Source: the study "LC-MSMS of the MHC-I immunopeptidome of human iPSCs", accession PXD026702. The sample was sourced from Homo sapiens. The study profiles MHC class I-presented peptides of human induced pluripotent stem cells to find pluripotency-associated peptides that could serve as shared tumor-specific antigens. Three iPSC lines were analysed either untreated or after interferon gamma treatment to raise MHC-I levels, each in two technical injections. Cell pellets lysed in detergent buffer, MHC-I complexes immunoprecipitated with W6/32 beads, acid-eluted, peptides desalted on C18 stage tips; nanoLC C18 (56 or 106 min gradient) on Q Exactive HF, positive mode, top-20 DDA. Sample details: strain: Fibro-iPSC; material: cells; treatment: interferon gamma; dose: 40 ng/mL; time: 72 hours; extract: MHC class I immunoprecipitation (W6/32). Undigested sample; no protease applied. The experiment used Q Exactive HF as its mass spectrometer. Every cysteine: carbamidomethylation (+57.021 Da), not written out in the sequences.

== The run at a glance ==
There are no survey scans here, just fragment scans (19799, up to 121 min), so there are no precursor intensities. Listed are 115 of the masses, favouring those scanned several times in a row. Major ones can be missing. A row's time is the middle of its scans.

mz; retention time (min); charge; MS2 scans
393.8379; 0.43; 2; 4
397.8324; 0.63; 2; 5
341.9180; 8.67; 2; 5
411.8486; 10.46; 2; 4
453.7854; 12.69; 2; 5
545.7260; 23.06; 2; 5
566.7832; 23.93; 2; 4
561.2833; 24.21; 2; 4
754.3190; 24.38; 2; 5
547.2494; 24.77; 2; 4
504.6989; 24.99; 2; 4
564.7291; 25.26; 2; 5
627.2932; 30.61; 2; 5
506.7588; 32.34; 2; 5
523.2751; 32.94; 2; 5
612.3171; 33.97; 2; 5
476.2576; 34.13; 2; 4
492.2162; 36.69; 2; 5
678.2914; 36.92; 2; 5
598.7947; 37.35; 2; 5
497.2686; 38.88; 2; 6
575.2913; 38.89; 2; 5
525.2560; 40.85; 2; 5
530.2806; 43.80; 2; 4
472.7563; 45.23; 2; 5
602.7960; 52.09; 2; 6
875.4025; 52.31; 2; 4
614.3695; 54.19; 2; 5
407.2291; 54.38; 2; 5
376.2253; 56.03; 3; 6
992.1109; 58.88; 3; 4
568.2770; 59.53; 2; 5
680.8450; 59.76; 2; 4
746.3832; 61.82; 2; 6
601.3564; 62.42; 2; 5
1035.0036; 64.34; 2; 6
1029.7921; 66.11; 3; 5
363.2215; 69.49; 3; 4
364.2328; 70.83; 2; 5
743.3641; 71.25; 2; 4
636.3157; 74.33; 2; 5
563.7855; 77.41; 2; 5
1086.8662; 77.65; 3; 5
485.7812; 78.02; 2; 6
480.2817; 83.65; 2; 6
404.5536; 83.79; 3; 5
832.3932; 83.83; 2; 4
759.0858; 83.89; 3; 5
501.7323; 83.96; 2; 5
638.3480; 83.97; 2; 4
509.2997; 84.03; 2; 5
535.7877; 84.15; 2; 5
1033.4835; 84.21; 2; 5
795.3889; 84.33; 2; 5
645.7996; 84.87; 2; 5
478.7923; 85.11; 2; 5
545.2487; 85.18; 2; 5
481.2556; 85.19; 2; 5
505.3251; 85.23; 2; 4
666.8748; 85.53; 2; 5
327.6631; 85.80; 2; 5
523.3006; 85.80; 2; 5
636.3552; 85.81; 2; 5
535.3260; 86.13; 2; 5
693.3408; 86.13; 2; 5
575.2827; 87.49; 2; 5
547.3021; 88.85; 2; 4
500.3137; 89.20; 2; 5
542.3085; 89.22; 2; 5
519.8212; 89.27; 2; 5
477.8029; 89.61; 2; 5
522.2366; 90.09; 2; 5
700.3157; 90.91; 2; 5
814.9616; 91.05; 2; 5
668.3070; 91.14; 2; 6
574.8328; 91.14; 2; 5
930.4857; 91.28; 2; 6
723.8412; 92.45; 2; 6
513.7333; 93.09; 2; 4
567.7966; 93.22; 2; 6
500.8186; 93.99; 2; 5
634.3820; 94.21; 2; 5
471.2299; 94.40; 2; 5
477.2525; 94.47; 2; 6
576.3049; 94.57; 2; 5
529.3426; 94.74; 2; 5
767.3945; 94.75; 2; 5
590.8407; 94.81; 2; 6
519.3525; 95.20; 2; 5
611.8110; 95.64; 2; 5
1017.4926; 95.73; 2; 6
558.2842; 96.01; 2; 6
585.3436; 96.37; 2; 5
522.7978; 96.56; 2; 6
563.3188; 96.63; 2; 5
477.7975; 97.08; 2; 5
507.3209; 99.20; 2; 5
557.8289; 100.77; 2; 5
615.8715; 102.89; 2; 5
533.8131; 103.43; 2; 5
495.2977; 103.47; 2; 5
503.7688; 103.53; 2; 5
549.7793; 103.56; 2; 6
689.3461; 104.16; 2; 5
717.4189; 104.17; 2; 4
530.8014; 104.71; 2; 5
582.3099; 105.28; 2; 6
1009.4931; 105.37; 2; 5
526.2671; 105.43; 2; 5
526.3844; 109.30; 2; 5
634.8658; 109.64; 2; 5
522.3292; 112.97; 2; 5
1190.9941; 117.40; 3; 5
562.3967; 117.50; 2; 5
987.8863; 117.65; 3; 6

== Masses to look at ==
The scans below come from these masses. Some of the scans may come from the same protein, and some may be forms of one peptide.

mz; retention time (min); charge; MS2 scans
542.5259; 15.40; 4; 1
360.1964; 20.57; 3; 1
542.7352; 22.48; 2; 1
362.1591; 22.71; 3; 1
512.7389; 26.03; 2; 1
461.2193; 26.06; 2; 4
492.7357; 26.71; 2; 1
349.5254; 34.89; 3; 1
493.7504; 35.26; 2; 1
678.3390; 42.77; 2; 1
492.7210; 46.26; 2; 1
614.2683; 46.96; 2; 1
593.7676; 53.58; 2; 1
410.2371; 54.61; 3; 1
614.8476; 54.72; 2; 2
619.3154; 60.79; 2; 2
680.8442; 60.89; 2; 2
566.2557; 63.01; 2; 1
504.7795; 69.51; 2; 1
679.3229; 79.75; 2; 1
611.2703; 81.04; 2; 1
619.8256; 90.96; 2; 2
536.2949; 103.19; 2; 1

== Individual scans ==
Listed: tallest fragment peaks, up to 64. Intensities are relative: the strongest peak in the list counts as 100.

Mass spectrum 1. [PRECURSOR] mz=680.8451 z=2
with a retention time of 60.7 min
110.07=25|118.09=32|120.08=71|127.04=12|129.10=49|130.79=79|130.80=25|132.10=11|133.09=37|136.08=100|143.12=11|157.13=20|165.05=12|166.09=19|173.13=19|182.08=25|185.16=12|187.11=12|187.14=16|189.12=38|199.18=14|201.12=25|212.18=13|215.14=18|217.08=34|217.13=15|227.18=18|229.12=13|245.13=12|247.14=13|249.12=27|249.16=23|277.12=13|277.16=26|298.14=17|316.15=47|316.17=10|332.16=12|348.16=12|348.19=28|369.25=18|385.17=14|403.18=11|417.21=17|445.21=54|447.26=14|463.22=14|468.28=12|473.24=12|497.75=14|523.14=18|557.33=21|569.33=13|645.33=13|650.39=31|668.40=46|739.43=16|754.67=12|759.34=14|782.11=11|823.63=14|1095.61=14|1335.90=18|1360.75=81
Suggested sequence: not identified

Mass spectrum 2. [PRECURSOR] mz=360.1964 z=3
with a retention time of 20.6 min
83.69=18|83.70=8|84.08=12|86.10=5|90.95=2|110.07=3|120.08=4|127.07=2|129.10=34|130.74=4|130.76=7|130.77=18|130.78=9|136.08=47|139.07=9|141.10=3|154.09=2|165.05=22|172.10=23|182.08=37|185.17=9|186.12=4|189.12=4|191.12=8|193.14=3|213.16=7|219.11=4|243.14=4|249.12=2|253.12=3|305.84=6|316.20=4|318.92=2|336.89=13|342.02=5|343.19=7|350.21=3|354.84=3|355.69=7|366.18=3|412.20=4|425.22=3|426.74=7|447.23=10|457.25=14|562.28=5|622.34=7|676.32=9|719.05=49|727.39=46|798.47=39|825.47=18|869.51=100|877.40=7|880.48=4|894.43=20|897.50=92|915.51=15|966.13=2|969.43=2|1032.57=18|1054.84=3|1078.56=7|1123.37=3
Suggested sequence: GKRDNRVAY
Posterior probability: 0.99
Fragment annotation: y1 +Y = 182.08 | y2 +A = 253.12 | y5 +NRV = 622.34 | y7++ +RD = 447.23 | b2 +GK = 186.12 | b4 +RD = 457.25 | b6 +NR = 727.39 | b8 +VA = 897.50 | b6-NH3++ = 355.69 | b8-NH3 = 880.48 | a8 = 869.51 | Imm-K-NH3 = 84.08 | Imm-Y = 136.08
Probably co-isolated: GKAFNHRSY (3+), giving y3 = 425.22 | y4 = 562.28 | y5 = 676.32 | y7 = 894.43

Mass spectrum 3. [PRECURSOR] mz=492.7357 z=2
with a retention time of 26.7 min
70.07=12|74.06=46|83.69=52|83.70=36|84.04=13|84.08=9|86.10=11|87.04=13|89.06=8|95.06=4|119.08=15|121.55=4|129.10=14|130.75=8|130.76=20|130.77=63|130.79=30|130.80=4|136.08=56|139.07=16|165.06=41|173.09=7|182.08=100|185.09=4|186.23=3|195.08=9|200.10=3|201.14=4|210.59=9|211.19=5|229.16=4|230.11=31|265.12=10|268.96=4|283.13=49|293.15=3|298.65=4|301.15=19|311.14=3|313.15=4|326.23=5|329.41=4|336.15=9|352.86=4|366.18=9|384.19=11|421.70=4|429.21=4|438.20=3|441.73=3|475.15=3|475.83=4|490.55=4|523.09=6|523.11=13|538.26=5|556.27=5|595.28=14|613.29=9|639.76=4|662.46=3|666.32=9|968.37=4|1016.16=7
Suggested sequence: TQAQTTATY
Posterior probability: 0.99
Fragment annotation: y1 +Y = 182.08 | y2 +T = 283.13 | b2 +TQ = 230.11 | b3 +A = 301.15 | b4 +Q = 429.21 | y2-H2O = 265.12 | y3-H2O = 336.15 | y5-H2O = 538.26 | b6-H2O = 613.29 | a1 = 74.06 | Imm-Q-NH3 = 84.04 | Imm-Y = 136.08

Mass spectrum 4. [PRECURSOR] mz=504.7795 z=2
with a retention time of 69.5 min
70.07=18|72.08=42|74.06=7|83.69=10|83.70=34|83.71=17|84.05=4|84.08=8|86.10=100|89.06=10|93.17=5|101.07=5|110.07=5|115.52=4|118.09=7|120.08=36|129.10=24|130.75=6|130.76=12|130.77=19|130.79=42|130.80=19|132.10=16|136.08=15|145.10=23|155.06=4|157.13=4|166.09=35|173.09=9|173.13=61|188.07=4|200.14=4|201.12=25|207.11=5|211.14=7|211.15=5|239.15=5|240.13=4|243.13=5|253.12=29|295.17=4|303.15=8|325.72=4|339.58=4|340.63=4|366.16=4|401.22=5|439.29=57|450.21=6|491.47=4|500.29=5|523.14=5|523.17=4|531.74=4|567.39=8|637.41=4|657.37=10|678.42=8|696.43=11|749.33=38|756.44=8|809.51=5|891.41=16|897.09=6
Suggested sequence: unknown

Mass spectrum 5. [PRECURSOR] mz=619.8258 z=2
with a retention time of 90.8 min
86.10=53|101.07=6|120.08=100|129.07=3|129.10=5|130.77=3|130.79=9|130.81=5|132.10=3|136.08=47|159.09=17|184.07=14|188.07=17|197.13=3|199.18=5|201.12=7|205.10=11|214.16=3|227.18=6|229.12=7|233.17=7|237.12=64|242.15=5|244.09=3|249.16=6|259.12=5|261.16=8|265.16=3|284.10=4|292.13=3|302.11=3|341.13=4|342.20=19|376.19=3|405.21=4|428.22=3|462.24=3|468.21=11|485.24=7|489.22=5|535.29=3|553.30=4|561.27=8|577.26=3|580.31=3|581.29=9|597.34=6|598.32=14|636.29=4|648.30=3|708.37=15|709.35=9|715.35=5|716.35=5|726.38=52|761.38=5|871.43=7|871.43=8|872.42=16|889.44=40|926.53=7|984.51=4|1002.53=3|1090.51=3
Suggested sequence: QLADGLQYIFA
Posterior probability: 0.99
Fragment annotation: y2 +FA = 237.12 | b2 +QL = 242.15 | b4 +AD = 428.22 | b5 +G = 485.24 | b6 +L = 598.32 | b7 +Q = 726.38 | b8 +Y = 889.44 | b9 +I = 1002.53 | b5-NH3 = 468.21 | b6-H2O = 580.31 | b6-NH3 = 581.29 | b7-H2O = 708.37 | b7-NH3 = 709.35 | b8-H2O = 871.43 | b8-NH3 = 872.42 | b9-H2O = 984.51 | a1 = 101.07 | a2 = 214.16 | IF-CO internal = 233.17 | ADG internal = 244.09 | IF internal = 261.16 | QY internal = 292.13 | LQY internal = 405.21 | GLQY internal = 462.24 | Imm-L/I = 86.10 | Imm-F = 120.08 | Imm-Y = 136.08

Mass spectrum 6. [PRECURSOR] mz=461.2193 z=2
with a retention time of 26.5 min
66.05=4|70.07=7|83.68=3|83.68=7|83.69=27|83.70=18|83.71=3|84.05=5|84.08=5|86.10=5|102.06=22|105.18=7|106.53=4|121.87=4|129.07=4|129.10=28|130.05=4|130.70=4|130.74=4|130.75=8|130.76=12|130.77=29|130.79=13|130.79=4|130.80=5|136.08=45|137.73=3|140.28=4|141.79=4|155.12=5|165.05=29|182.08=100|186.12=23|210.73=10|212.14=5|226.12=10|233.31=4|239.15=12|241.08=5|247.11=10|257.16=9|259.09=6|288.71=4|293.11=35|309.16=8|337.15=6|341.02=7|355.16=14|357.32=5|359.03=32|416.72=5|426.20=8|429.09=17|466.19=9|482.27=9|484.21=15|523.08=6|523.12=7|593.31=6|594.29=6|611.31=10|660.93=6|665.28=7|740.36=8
Suggested sequence: GKAPGAEEY
Posterior probability: 0.55
Runners-up: QKPQEEY - 0.45
Fragment annotation for the first candidate: y1 +Y = 182.08 | y6 = 665.28 | b2 +GK = 186.12 | b3 +A = 257.16 | b6 +PGA = 482.27 | b7 +E = 611.31 | b8 +E = 740.36 | y2-H2O = 293.11 | b3-H2O = 239.15 | b7-H2O = 593.31 | b7-NH3 = 594.29 | APG internal = 226.12 | PGAE internal = 355.16 | PGAEE internal = 484.21 | Imm-P = 70.07 | Imm-E-H2O = 84.05 | Imm-K-NH3 = 84.08 | Imm-E = 102.06 | Imm-Y = 136.08

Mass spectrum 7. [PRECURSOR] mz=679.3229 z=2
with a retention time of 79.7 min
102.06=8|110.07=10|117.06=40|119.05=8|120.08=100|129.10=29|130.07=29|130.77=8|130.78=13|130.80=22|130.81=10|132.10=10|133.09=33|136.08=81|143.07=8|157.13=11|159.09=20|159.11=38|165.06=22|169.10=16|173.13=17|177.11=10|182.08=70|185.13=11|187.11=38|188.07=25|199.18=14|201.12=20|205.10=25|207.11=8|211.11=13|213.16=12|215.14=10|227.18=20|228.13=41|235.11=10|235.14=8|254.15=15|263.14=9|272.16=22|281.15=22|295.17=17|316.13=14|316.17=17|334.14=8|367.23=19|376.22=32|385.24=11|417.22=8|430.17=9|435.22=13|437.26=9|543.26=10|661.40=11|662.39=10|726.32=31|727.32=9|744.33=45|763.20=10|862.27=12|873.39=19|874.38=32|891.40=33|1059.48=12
Suggested sequence: VQWENSFVSVY
Posterior probability: 0.99
Fragment annotation: y1 +Y = 182.08 | y2 +V = 281.15 | b2 +VQ = 228.13 | b4 +WE = 543.26 | b6 +NS = 744.33 | b7 +F = 891.40 | y2-H2O = 263.14 | b2-NH3 = 211.11 | b6-H2O = 726.32 | b7-H2O = 873.39 | b7-NH3 = 874.38 | b9-H2O = 1059.48 | VS-CO internal = 159.11 | VS-H2O internal = 169.10 | VS internal = 187.11 | SF internal = 235.11 | WE internal = 316.13 | WEN internal = 430.17 | Imm-E = 102.06 | Imm-F = 120.08 | Imm-Y = 136.08 | Imm-W = 159.09

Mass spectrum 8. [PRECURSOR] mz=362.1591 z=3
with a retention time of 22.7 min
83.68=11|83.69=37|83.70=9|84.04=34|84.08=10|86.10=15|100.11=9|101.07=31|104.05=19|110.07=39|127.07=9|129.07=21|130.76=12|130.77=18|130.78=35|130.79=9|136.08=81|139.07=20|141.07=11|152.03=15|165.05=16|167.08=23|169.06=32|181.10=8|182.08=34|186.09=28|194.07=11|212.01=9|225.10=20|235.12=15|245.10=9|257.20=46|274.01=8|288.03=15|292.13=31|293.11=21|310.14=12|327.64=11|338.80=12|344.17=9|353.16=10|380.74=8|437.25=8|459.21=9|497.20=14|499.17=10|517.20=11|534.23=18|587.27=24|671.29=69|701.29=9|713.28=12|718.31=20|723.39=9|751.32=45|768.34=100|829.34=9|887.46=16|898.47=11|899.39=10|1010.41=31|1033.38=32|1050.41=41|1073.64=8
Suggested sequence: GQMPHSHQY
Posterior probability: 0.99
Fragment annotation: y1 +Y = 182.08 | y2 +Q = 310.14 | y4 +SH = 534.23 | y5 +H = 671.29 | y6 +P = 768.34 | y7 +M = 899.39 | b2 +GQ = 186.09 | y2-H2O = 292.13 | y2-NH3 = 293.11 | y4-NH3 = 517.20 | y5-NH3++ = 327.64 | y6-NH3 = 751.32 | y8-NH3 = 1010.41 | b2-NH3 = 169.06 | HS internal = 225.10 | PH internal = 235.12 | SHQ internal = 353.16 | PHSH internal = 459.21 | PHSHQ internal = 587.27 | Imm-Q-NH3 = 84.04 | Imm-Q = 101.07 | Imm-M = 104.05 | Imm-H = 110.07 | Imm-Y = 136.08

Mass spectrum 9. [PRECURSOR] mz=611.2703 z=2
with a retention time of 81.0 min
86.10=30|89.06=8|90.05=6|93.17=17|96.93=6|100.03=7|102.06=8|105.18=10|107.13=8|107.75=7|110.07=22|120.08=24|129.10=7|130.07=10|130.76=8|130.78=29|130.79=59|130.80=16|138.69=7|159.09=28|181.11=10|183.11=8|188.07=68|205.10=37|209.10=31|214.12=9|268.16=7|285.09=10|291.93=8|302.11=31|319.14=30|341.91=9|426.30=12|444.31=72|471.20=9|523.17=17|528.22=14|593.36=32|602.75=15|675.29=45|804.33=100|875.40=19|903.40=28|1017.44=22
Suggested sequence: HAFDGFEVNW
Posterior probability: 0.99
Fragment annotation: y1 +W = 205.10 | y2 +N = 319.14 | b2 +HA = 209.10 | b4 +FD = 471.20 | b5 +G = 528.22 | b6 +F = 675.29 | b7 +E = 804.33 | b8 +V = 903.40 | b9 +N = 1017.44 | y2-NH3 = 302.11 | a2 = 181.11 | a8 = 875.40 | p-NH3++ = 602.75 | VN internal = 214.12 | Imm-E = 102.06 | Imm-H = 110.07 | Imm-F = 120.08 | Imm-W = 159.09

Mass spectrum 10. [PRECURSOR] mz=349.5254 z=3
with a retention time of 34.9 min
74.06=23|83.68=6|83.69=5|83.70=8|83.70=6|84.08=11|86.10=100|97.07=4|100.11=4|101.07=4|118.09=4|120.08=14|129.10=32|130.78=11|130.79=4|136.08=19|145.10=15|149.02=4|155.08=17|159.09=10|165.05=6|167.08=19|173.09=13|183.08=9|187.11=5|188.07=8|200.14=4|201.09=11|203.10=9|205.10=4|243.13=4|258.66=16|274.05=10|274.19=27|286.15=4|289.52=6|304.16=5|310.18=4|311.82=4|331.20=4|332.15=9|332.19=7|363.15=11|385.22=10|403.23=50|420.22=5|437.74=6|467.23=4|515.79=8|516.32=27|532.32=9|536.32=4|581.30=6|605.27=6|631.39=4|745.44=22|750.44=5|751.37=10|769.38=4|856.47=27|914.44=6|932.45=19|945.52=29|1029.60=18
Suggested sequence: TAENVAKKW
Posterior probability: 0.99
Fragment annotation: y1 +W = 205.10 | y4 +AKK = 532.32 | y5 +V = 631.39 | y6 +N = 745.44 | y7++ +E = 437.74 | y8 +A = 945.52 | b2 +TA = 173.09 | y7-H2O = 856.47 | b2-H2O = 155.08 | a1 = 74.06 | a2 = 145.10 | Imm-K-NH3 = 84.08 | Imm-W = 159.09

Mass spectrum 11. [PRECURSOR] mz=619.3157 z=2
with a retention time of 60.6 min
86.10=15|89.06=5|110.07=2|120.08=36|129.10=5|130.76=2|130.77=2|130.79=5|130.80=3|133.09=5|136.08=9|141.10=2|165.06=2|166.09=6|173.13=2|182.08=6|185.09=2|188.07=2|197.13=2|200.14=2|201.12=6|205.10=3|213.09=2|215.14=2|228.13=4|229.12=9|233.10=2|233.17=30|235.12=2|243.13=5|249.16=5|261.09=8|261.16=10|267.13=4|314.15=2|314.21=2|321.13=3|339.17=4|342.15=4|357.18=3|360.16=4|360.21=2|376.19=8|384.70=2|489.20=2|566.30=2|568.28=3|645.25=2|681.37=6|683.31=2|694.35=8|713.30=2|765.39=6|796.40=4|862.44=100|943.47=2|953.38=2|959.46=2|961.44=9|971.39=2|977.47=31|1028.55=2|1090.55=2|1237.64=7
Suggested sequence: FLDPAQRDLY
Posterior probability: 0.99
Fragment annotation: y1 +Y = 182.08 | y4 +RDL = 566.30 | y5 +Q = 694.35 | y6 +A = 765.39 | y7 +P = 862.44 | y8 +D = 977.47 | y9 +L = 1090.55 | b2 +FL = 261.16 | b3 +D = 376.19 | b8 = 943.47 | y5-NH3++ = 339.17 | y8-H2O = 959.46 | a2 = 233.17 | DP-CO internal = 185.09 | LD-CO internal = 201.12 | DP internal = 213.09 | LD internal = 229.12 | PAQRD internal = 568.28 | PAQRDL internal = 681.37 | Imm-L/I = 86.10 | Imm-F = 120.08 | Imm-Y = 136.08

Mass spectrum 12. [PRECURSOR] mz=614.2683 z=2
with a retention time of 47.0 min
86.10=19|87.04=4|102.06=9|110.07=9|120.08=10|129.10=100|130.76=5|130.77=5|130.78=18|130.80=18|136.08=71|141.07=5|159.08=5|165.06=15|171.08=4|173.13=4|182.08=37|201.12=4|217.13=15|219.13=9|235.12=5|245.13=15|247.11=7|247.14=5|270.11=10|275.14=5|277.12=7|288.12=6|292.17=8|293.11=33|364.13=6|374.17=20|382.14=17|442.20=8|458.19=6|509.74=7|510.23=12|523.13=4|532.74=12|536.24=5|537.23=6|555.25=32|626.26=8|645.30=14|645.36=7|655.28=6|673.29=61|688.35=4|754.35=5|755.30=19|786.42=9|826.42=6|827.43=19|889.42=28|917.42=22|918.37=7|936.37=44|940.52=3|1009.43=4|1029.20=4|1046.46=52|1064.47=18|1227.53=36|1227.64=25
Suggested sequence: YKEDHPFEY
Posterior probability: 0.99
Fragment annotation: y1 +Y = 182.08 | y3 +FE = 458.19 | y4 +P = 555.25 | y7 +EDH = 936.37 | y8 +K = 1064.47 | y8++ = 532.74 | b2 +YK = 292.17 | b4 +ED = 536.24 | b5 +H = 673.29 | b7 +PF = 917.42 | b8 +E = 1046.46 | y2-H2O = 293.11 | y4-H2O = 537.23 | y7-H2O = 918.37 | b2-NH3 = 275.14 | b5-H2O = 655.28 | a5 = 645.30 | a7 = 889.42 | p = 1227.53 | PF-CO internal = 217.13 | HP internal = 235.12 | PF internal = 245.13 | FE internal = 277.12 | EDH-H2O internal = 364.13 | PFE internal = 374.17 | EDH internal = 382.14 | KEDH internal = 510.23 | Imm-E = 102.06 | Imm-H = 110.07 | Imm-F = 120.08 | Imm-Y = 136.08

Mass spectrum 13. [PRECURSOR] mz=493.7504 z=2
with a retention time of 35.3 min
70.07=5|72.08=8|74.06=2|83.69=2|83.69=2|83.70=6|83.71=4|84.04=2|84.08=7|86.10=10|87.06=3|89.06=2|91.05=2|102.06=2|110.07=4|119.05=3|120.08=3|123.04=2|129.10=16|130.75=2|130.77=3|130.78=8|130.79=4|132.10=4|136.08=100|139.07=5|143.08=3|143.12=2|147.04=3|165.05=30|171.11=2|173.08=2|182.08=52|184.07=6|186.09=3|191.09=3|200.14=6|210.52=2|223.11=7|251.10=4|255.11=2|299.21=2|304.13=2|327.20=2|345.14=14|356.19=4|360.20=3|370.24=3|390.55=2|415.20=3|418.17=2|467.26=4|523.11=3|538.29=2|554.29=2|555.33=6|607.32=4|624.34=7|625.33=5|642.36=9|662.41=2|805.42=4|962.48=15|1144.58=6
Suggested sequence: AKVANASYY
Posterior probability: 0.98
Fragment annotation: y1 +Y = 182.08 | y2 +Y = 345.14 | b2 +AK = 200.14 | b3 +V = 299.21 | b4 +A = 370.24 | b6 +NA = 555.33 | b7 +S = 642.36 | b8 +Y = 805.42 | b5-NH3 = 467.26 | b7-H2O = 624.34 | b7-NH3 = 625.33 | VA-CO internal = 143.12 | VA internal = 171.11 | AN internal = 186.09 | SY-CO internal = 223.11 | SY internal = 251.10 | VANA internal = 356.19 | Imm-V = 72.08 | Imm-K-NH3 = 84.08 | Imm-N = 87.06 | Imm-Y = 136.08

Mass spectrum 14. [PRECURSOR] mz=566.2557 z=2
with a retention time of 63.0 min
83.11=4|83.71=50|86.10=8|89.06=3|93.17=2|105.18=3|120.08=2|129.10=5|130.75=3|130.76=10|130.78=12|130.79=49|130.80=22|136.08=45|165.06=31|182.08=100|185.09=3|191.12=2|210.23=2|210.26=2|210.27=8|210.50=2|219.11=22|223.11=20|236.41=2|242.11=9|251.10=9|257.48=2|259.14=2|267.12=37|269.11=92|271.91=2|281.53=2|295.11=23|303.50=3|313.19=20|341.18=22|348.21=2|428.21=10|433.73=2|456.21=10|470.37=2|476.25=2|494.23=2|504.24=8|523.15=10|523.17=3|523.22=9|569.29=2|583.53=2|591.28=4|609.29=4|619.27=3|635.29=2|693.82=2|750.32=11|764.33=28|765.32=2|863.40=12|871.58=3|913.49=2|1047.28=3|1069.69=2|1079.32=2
Suggested sequence: YMIDPSGVSY
Posterior probability: 0.99
Fragment annotation: y1 +Y = 182.08 | y2 +S = 269.11 | y6 = 609.29 | b2 +YM = 295.11 | b4 +ID = 523.22 | b7 +PSG = 764.33 | b8 +V = 863.40 | y2-H2O = 251.10 | y5-H2O = 494.23 | y6-H2O = 591.28 | a2 = 267.12 | PS internal = 185.09 | PSG internal = 242.11 | PSGV internal = 341.18 | PSGVS internal = 428.21 | Imm-L/I = 86.10 | Imm-Y = 136.08

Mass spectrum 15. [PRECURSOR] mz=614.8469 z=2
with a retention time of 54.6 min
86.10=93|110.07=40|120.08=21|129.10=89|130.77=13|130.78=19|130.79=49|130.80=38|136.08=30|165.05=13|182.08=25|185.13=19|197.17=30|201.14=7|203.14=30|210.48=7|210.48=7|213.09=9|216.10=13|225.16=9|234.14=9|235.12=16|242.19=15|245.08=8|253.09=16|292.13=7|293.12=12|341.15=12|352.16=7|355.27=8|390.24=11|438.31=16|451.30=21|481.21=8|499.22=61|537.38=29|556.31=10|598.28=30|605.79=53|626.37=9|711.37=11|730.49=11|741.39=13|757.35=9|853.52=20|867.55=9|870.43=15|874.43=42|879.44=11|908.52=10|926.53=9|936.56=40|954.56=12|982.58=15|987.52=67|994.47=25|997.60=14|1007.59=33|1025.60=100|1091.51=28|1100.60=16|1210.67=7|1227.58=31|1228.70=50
Suggested sequence: KIIYIVHDEV
Posterior probability: 0.90
Fragment annotation: y4 = 499.22 | y5 +V = 598.28 | y6 +I = 711.37 | y7 +Y = 874.43 | y8 +I = 987.52 | y9 +I = 1100.60 | b2 +KI = 242.19 | b3 +I = 355.27 | b6 +YIV = 730.49 | b7 +H = 867.55 | b8 +D = 982.58 | b9++ +E = 556.31 | y4-H2O = 481.21 | b2-NH3 = 225.16 | p = 1228.70 | VHD internal = 352.16 | IIY internal = 390.24 | Imm-L/I = 86.10 | Imm-H = 110.07 | Imm-Y = 136.08
Probably co-isolated: PKLVVSTQTALA (2+), giving y2 = 203.14 | b4 = 438.31 | b5 = 537.38 | b8 = 853.52 | b9 = 954.56 | b10 = 1025.60

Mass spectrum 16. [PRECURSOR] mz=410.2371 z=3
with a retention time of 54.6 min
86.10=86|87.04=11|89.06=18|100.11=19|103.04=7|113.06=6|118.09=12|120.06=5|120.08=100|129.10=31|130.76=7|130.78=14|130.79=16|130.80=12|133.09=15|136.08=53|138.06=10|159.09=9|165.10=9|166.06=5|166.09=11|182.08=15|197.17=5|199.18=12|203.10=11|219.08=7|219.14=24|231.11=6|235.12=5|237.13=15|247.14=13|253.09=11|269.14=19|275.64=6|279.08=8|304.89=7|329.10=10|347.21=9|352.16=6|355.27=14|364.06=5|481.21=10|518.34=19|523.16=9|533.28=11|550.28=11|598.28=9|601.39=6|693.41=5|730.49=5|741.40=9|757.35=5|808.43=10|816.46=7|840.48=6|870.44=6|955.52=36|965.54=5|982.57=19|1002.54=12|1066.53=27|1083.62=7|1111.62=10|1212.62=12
The same neutral mass as scan 15, at another charge and at about the same time. Shared peaks include that scan's b3, b6, b8 and y5.
Suggested sequence: KIIYIVHDEV
Posterior probability: 0.99
Fragment annotation: y1 +V = 118.09 | y5 = 598.28 | b3 +KII = 355.27 | b4 +Y = 518.34 | b6 +IV = 730.49 | b8 +HD = 982.57 | b9 +E = 1111.62 | y4-H2O = 481.21 | b8-NH3 = 965.54 | a9 = 1083.62 | VHD internal = 352.16 | Imm-L/I = 86.10 | Imm-Y = 136.08

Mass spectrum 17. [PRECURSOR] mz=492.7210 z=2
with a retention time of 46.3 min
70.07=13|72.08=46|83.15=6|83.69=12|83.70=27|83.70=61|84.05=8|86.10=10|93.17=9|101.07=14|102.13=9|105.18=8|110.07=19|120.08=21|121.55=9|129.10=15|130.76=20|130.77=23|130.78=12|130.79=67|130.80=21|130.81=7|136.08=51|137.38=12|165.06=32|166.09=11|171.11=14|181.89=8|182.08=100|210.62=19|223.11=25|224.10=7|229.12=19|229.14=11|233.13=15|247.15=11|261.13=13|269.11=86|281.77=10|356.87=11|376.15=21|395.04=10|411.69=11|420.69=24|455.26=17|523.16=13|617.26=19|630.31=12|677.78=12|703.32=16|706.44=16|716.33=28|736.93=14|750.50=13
Against scan 14, the neutral mass is about 147.07 Da lighter. Recurring here: scan 14's y1 and y2. Shifted by that mass: scan 14's b4 to 376.15 (b3 here), b7 to 617.26 (b6 here), b8 to 716.33 (b7 here).
Suggested sequence: M(ox)IDPSGVSY
Posterior probability: 0.99
Fragment annotation: y1 +Y = 182.08 | y2 +S = 269.11 | b2 +M(ox)I = 261.13 | b3 +D = 376.15 | b6 +PSG = 617.26 | b7 +V = 716.33 | a2 = 233.13 | Imm-P = 70.07 | Imm-V = 72.08 | Imm-L/I = 86.10 | Imm-Y = 136.08

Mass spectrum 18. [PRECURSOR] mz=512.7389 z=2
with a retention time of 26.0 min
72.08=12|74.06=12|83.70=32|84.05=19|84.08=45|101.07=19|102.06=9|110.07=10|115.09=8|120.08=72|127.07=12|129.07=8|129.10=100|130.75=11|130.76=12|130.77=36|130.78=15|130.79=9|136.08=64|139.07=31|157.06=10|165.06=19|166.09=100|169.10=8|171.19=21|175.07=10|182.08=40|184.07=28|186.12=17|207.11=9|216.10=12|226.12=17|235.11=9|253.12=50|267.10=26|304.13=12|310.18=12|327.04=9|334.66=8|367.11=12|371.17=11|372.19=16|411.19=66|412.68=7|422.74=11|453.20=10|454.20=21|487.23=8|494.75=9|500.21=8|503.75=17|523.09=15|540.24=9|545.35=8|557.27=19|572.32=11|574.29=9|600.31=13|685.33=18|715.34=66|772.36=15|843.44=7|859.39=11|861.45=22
Suggested sequence: GKADGQQSSF
Posterior probability: 0.95
Fragment annotation: y1 +F = 166.09 | y2 +S = 253.12 | b2 +GK = 186.12 | b4 +AD = 372.19 | b6 +GQ = 557.27 | b7 +Q = 685.33 | b8 +S = 772.36 | b9 +S = 859.39 | y2-H2O = 235.11 | b2-NH3 = 169.10 | b6-NH3 = 540.24 | b7-NH3++ = 334.66 | Imm-Q-NH3 = 84.05 | Imm-K-NH3 = 84.08 | Imm-Q = 101.07 | Imm-F = 120.08

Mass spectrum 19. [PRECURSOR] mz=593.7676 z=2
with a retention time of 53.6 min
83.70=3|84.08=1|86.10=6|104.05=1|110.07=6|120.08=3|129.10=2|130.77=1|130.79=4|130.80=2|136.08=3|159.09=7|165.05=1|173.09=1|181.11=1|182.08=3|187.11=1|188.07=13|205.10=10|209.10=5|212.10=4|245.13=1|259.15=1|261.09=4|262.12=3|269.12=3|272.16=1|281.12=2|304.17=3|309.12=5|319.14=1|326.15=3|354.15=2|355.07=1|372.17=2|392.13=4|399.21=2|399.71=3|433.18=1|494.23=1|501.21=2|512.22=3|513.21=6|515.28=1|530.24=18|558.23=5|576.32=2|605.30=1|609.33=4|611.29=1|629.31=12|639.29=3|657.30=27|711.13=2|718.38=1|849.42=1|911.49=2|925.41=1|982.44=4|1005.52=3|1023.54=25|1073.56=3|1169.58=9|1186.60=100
Suggested sequence: HAYEGVPNGGW
Posterior probability: 0.99
Fragment annotation: y1 +W = 205.10 | y2 +G = 262.12 | y3 +G = 319.14 | y4 +N = 433.18 | y5 +P = 530.24 | y6 +V = 629.31 | b2 +HA = 209.10 | b3 +Y = 372.17 | b4 +E = 501.21 | b5 +G = 558.23 | b6 +V = 657.30 | b9 +PNG = 925.41 | b10 +G = 982.44 | y5-NH3 = 513.21 | b3-H2O = 354.15 | b6-H2O = 639.29 | a2 = 181.11 | PNG internal = 269.12 | PNGG internal = 326.15 | Imm-H = 110.07 | Imm-Y = 136.08 | Imm-W = 159.09

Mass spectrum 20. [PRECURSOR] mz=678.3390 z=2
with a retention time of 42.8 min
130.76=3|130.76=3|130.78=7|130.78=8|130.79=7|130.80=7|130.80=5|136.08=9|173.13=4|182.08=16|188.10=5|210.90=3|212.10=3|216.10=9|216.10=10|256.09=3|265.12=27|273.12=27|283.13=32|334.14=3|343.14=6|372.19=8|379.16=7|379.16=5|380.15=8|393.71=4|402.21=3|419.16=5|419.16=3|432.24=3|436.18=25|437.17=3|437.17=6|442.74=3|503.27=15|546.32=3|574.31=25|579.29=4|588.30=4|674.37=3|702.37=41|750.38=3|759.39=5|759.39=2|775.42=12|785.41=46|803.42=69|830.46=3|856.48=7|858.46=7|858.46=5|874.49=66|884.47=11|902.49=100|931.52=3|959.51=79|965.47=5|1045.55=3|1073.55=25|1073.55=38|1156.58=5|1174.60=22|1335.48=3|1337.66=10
Suggested sequence: RQFAAQTVGNTY
Posterior probability: 0.99
Fragment annotation: y1 +Y = 182.08 | y2 +T = 283.13 | b3 +RQF = 432.24 | b4 +A = 503.27 | b5 +A = 574.31 | b6 +Q = 702.37 | b7 +T = 803.42 | b7++ = 402.21 | b8 +V = 902.49 | b9 +G = 959.51 | b10 +N = 1073.55 | b11 +T = 1174.60 | y2-H2O = 265.12 | y3-H2O = 379.16 | y3-NH3 = 380.15 | y4-H2O = 436.18 | y4-NH3 = 437.17 | b7-H2O = 785.41 | b8-H2O = 884.47 | b8-H2O++ = 442.74 | b11-H2O = 1156.58 | b11-NH3++ = 579.29 | a5 = 546.32 | a6 = 674.37 | a7 = 775.42 | a8 = 874.49 | a9 = 931.52 | a10 = 1045.55 | NT-CO internal = 188.10 | NT internal = 216.10 | GNT internal = 273.12 | AAQT internal = 372.19 | Imm-Y = 136.08

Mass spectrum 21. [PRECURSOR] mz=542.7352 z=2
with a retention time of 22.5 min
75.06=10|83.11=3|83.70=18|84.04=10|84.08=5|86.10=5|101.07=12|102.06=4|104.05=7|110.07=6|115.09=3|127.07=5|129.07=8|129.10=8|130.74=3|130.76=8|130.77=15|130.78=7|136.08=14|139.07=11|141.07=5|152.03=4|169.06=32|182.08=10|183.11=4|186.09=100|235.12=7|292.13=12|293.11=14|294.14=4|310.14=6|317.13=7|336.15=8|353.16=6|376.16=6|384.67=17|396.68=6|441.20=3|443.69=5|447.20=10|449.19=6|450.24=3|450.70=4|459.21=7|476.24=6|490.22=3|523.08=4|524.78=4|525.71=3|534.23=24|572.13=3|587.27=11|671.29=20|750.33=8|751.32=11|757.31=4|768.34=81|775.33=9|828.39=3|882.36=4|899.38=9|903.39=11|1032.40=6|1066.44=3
The same neutral mass as scan 8, in a different charge state and at about the same time. The peaks in common include scan 8's b2, y1, y2, y4, y5, y6 and y7.
Suggested sequence: GQMPHSHQY
Posterior probability: 0.99
Fragment annotation: y1 +Y = 182.08 | y2 +Q = 310.14 | y3 +H = 447.20 | y4 +S = 534.23 | y5 +H = 671.29 | y5++ = 336.15 | y6 +P = 768.34 | y6++ = 384.67 | y7 +M = 899.38 | b2 +GQ = 186.09 | b3 +M = 317.13 | b7 = 775.33 | b8 +Q = 903.39 | y2-H2O = 292.13 | y2-NH3 = 293.11 | y6-H2O = 750.33 | y6-NH3 = 751.32 | y6-NH3++ = 376.16 | y7-NH3 = 882.36 | b2-NH3 = 169.06 | b7-H2O = 757.31 | b8-NH3++ = 443.69 | PH internal = 235.12 | SHQ internal = 353.16 | PHSH internal = 459.21 | HSHQ internal = 490.22 | PHSHQ internal = 587.27 | Imm-Q-NH3 = 84.04 | Imm-Q = 101.07 | Imm-M = 104.05 | Imm-H = 110.07 | Imm-Y = 136.08

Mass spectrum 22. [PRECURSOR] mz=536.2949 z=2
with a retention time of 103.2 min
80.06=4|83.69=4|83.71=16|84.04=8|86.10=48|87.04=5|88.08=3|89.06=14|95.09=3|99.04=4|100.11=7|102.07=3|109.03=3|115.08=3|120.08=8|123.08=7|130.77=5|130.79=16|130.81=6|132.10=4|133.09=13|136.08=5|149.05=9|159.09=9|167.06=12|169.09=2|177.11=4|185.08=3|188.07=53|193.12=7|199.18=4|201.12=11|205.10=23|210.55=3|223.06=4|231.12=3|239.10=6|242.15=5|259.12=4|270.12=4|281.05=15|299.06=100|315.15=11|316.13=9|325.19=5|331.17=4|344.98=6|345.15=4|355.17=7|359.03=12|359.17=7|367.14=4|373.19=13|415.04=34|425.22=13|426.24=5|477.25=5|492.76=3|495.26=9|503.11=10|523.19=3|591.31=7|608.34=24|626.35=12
Suggested sequence: NPLTSLLQW
Posterior probability: 0.99
Fragment annotation: y1 +W = 205.10 | b3 +NPL = 325.19 | b4 +T = 426.24 | b6 +SL = 626.35 | y2-H2O = 315.15 | y2-NH3 = 316.13 | b5-H2O = 495.26 | b6-H2O = 608.34 | Imm-Q-NH3 = 84.04 | Imm-L/I = 86.10 | Imm-W = 159.09

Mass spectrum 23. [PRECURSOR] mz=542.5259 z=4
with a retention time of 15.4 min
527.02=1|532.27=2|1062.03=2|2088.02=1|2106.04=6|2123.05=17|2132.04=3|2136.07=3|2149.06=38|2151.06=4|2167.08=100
Suggested sequence: unknown

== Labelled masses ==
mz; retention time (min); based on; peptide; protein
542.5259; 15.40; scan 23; not assigned; -
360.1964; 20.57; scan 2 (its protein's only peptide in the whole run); GKRDNRVAY; FAM133A (or a close relative) (rests on one peptide)
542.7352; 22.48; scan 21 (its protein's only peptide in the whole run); GQMPHSHQY; DYRK1A (rests on one peptide)
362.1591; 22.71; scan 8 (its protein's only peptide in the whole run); GQMPHSHQY; DYRK1A (rests on one peptide)
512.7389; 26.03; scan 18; GKADGQQSSF; SREBF2
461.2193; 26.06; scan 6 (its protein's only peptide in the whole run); GKAPGAEEY (uncertain); CNP, if the peptide is right (rests on one peptide)
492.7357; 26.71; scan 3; TQAQTTATY; EWSR1
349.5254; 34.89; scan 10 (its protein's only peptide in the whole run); TAENVAKKW; ACAT2 (rests on one peptide)
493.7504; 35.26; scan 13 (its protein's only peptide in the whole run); AKVANASYY; U2SURP (rests on one peptide)
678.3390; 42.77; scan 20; RQFAAQTVGNTY; UBXN4
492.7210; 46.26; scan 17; M(ox)IDPSGVSY; PSMA3
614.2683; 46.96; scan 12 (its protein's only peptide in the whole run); YKEDHPFEY; GABARAPL1 (rests on one peptide)
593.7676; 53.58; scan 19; HAYEGVPNGGW; ARAP1
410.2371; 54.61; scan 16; KIIYIVHDEV; PSMA3
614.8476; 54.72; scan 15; KIIYIVHDEV; PSMA3
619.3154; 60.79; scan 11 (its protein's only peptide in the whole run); FLDPAQRDLY; ZFP14 (rests on one peptide)
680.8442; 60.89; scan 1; not assigned; -
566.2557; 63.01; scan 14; YMIDPSGVSY; PSMA3
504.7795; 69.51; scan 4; not assigned; -
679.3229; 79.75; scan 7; VQWENSFVSVY; PRPF8
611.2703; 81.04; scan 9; HAFDGFEVNW; DYNC2I2
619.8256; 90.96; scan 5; QLADGLQYIFA; PRPF8
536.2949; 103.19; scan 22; NPLTSLLQW; SREBF2

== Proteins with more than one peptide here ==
- Scans 5 and 7: 2 peptides of Pre-mRNA-processing-splicing factor 8 (PRPF8, Q6P2Q9). These scans cover residues 573-583 and 1168-1178 of its 2335 residues.
- Scans 14, 15, 16 and 17: 3 peptides of Proteasome subunit alpha type-3 (PSMA3, P25788). These scans cover residues 150-159 and 196-205 of its 255 residues.
- Scans 18 and 22: 2 peptides of Sterol regulatory element-binding protein 2 (SREBF2, Q12772). These scans cover residues 495-503 and 933-942 of its 1141 residues.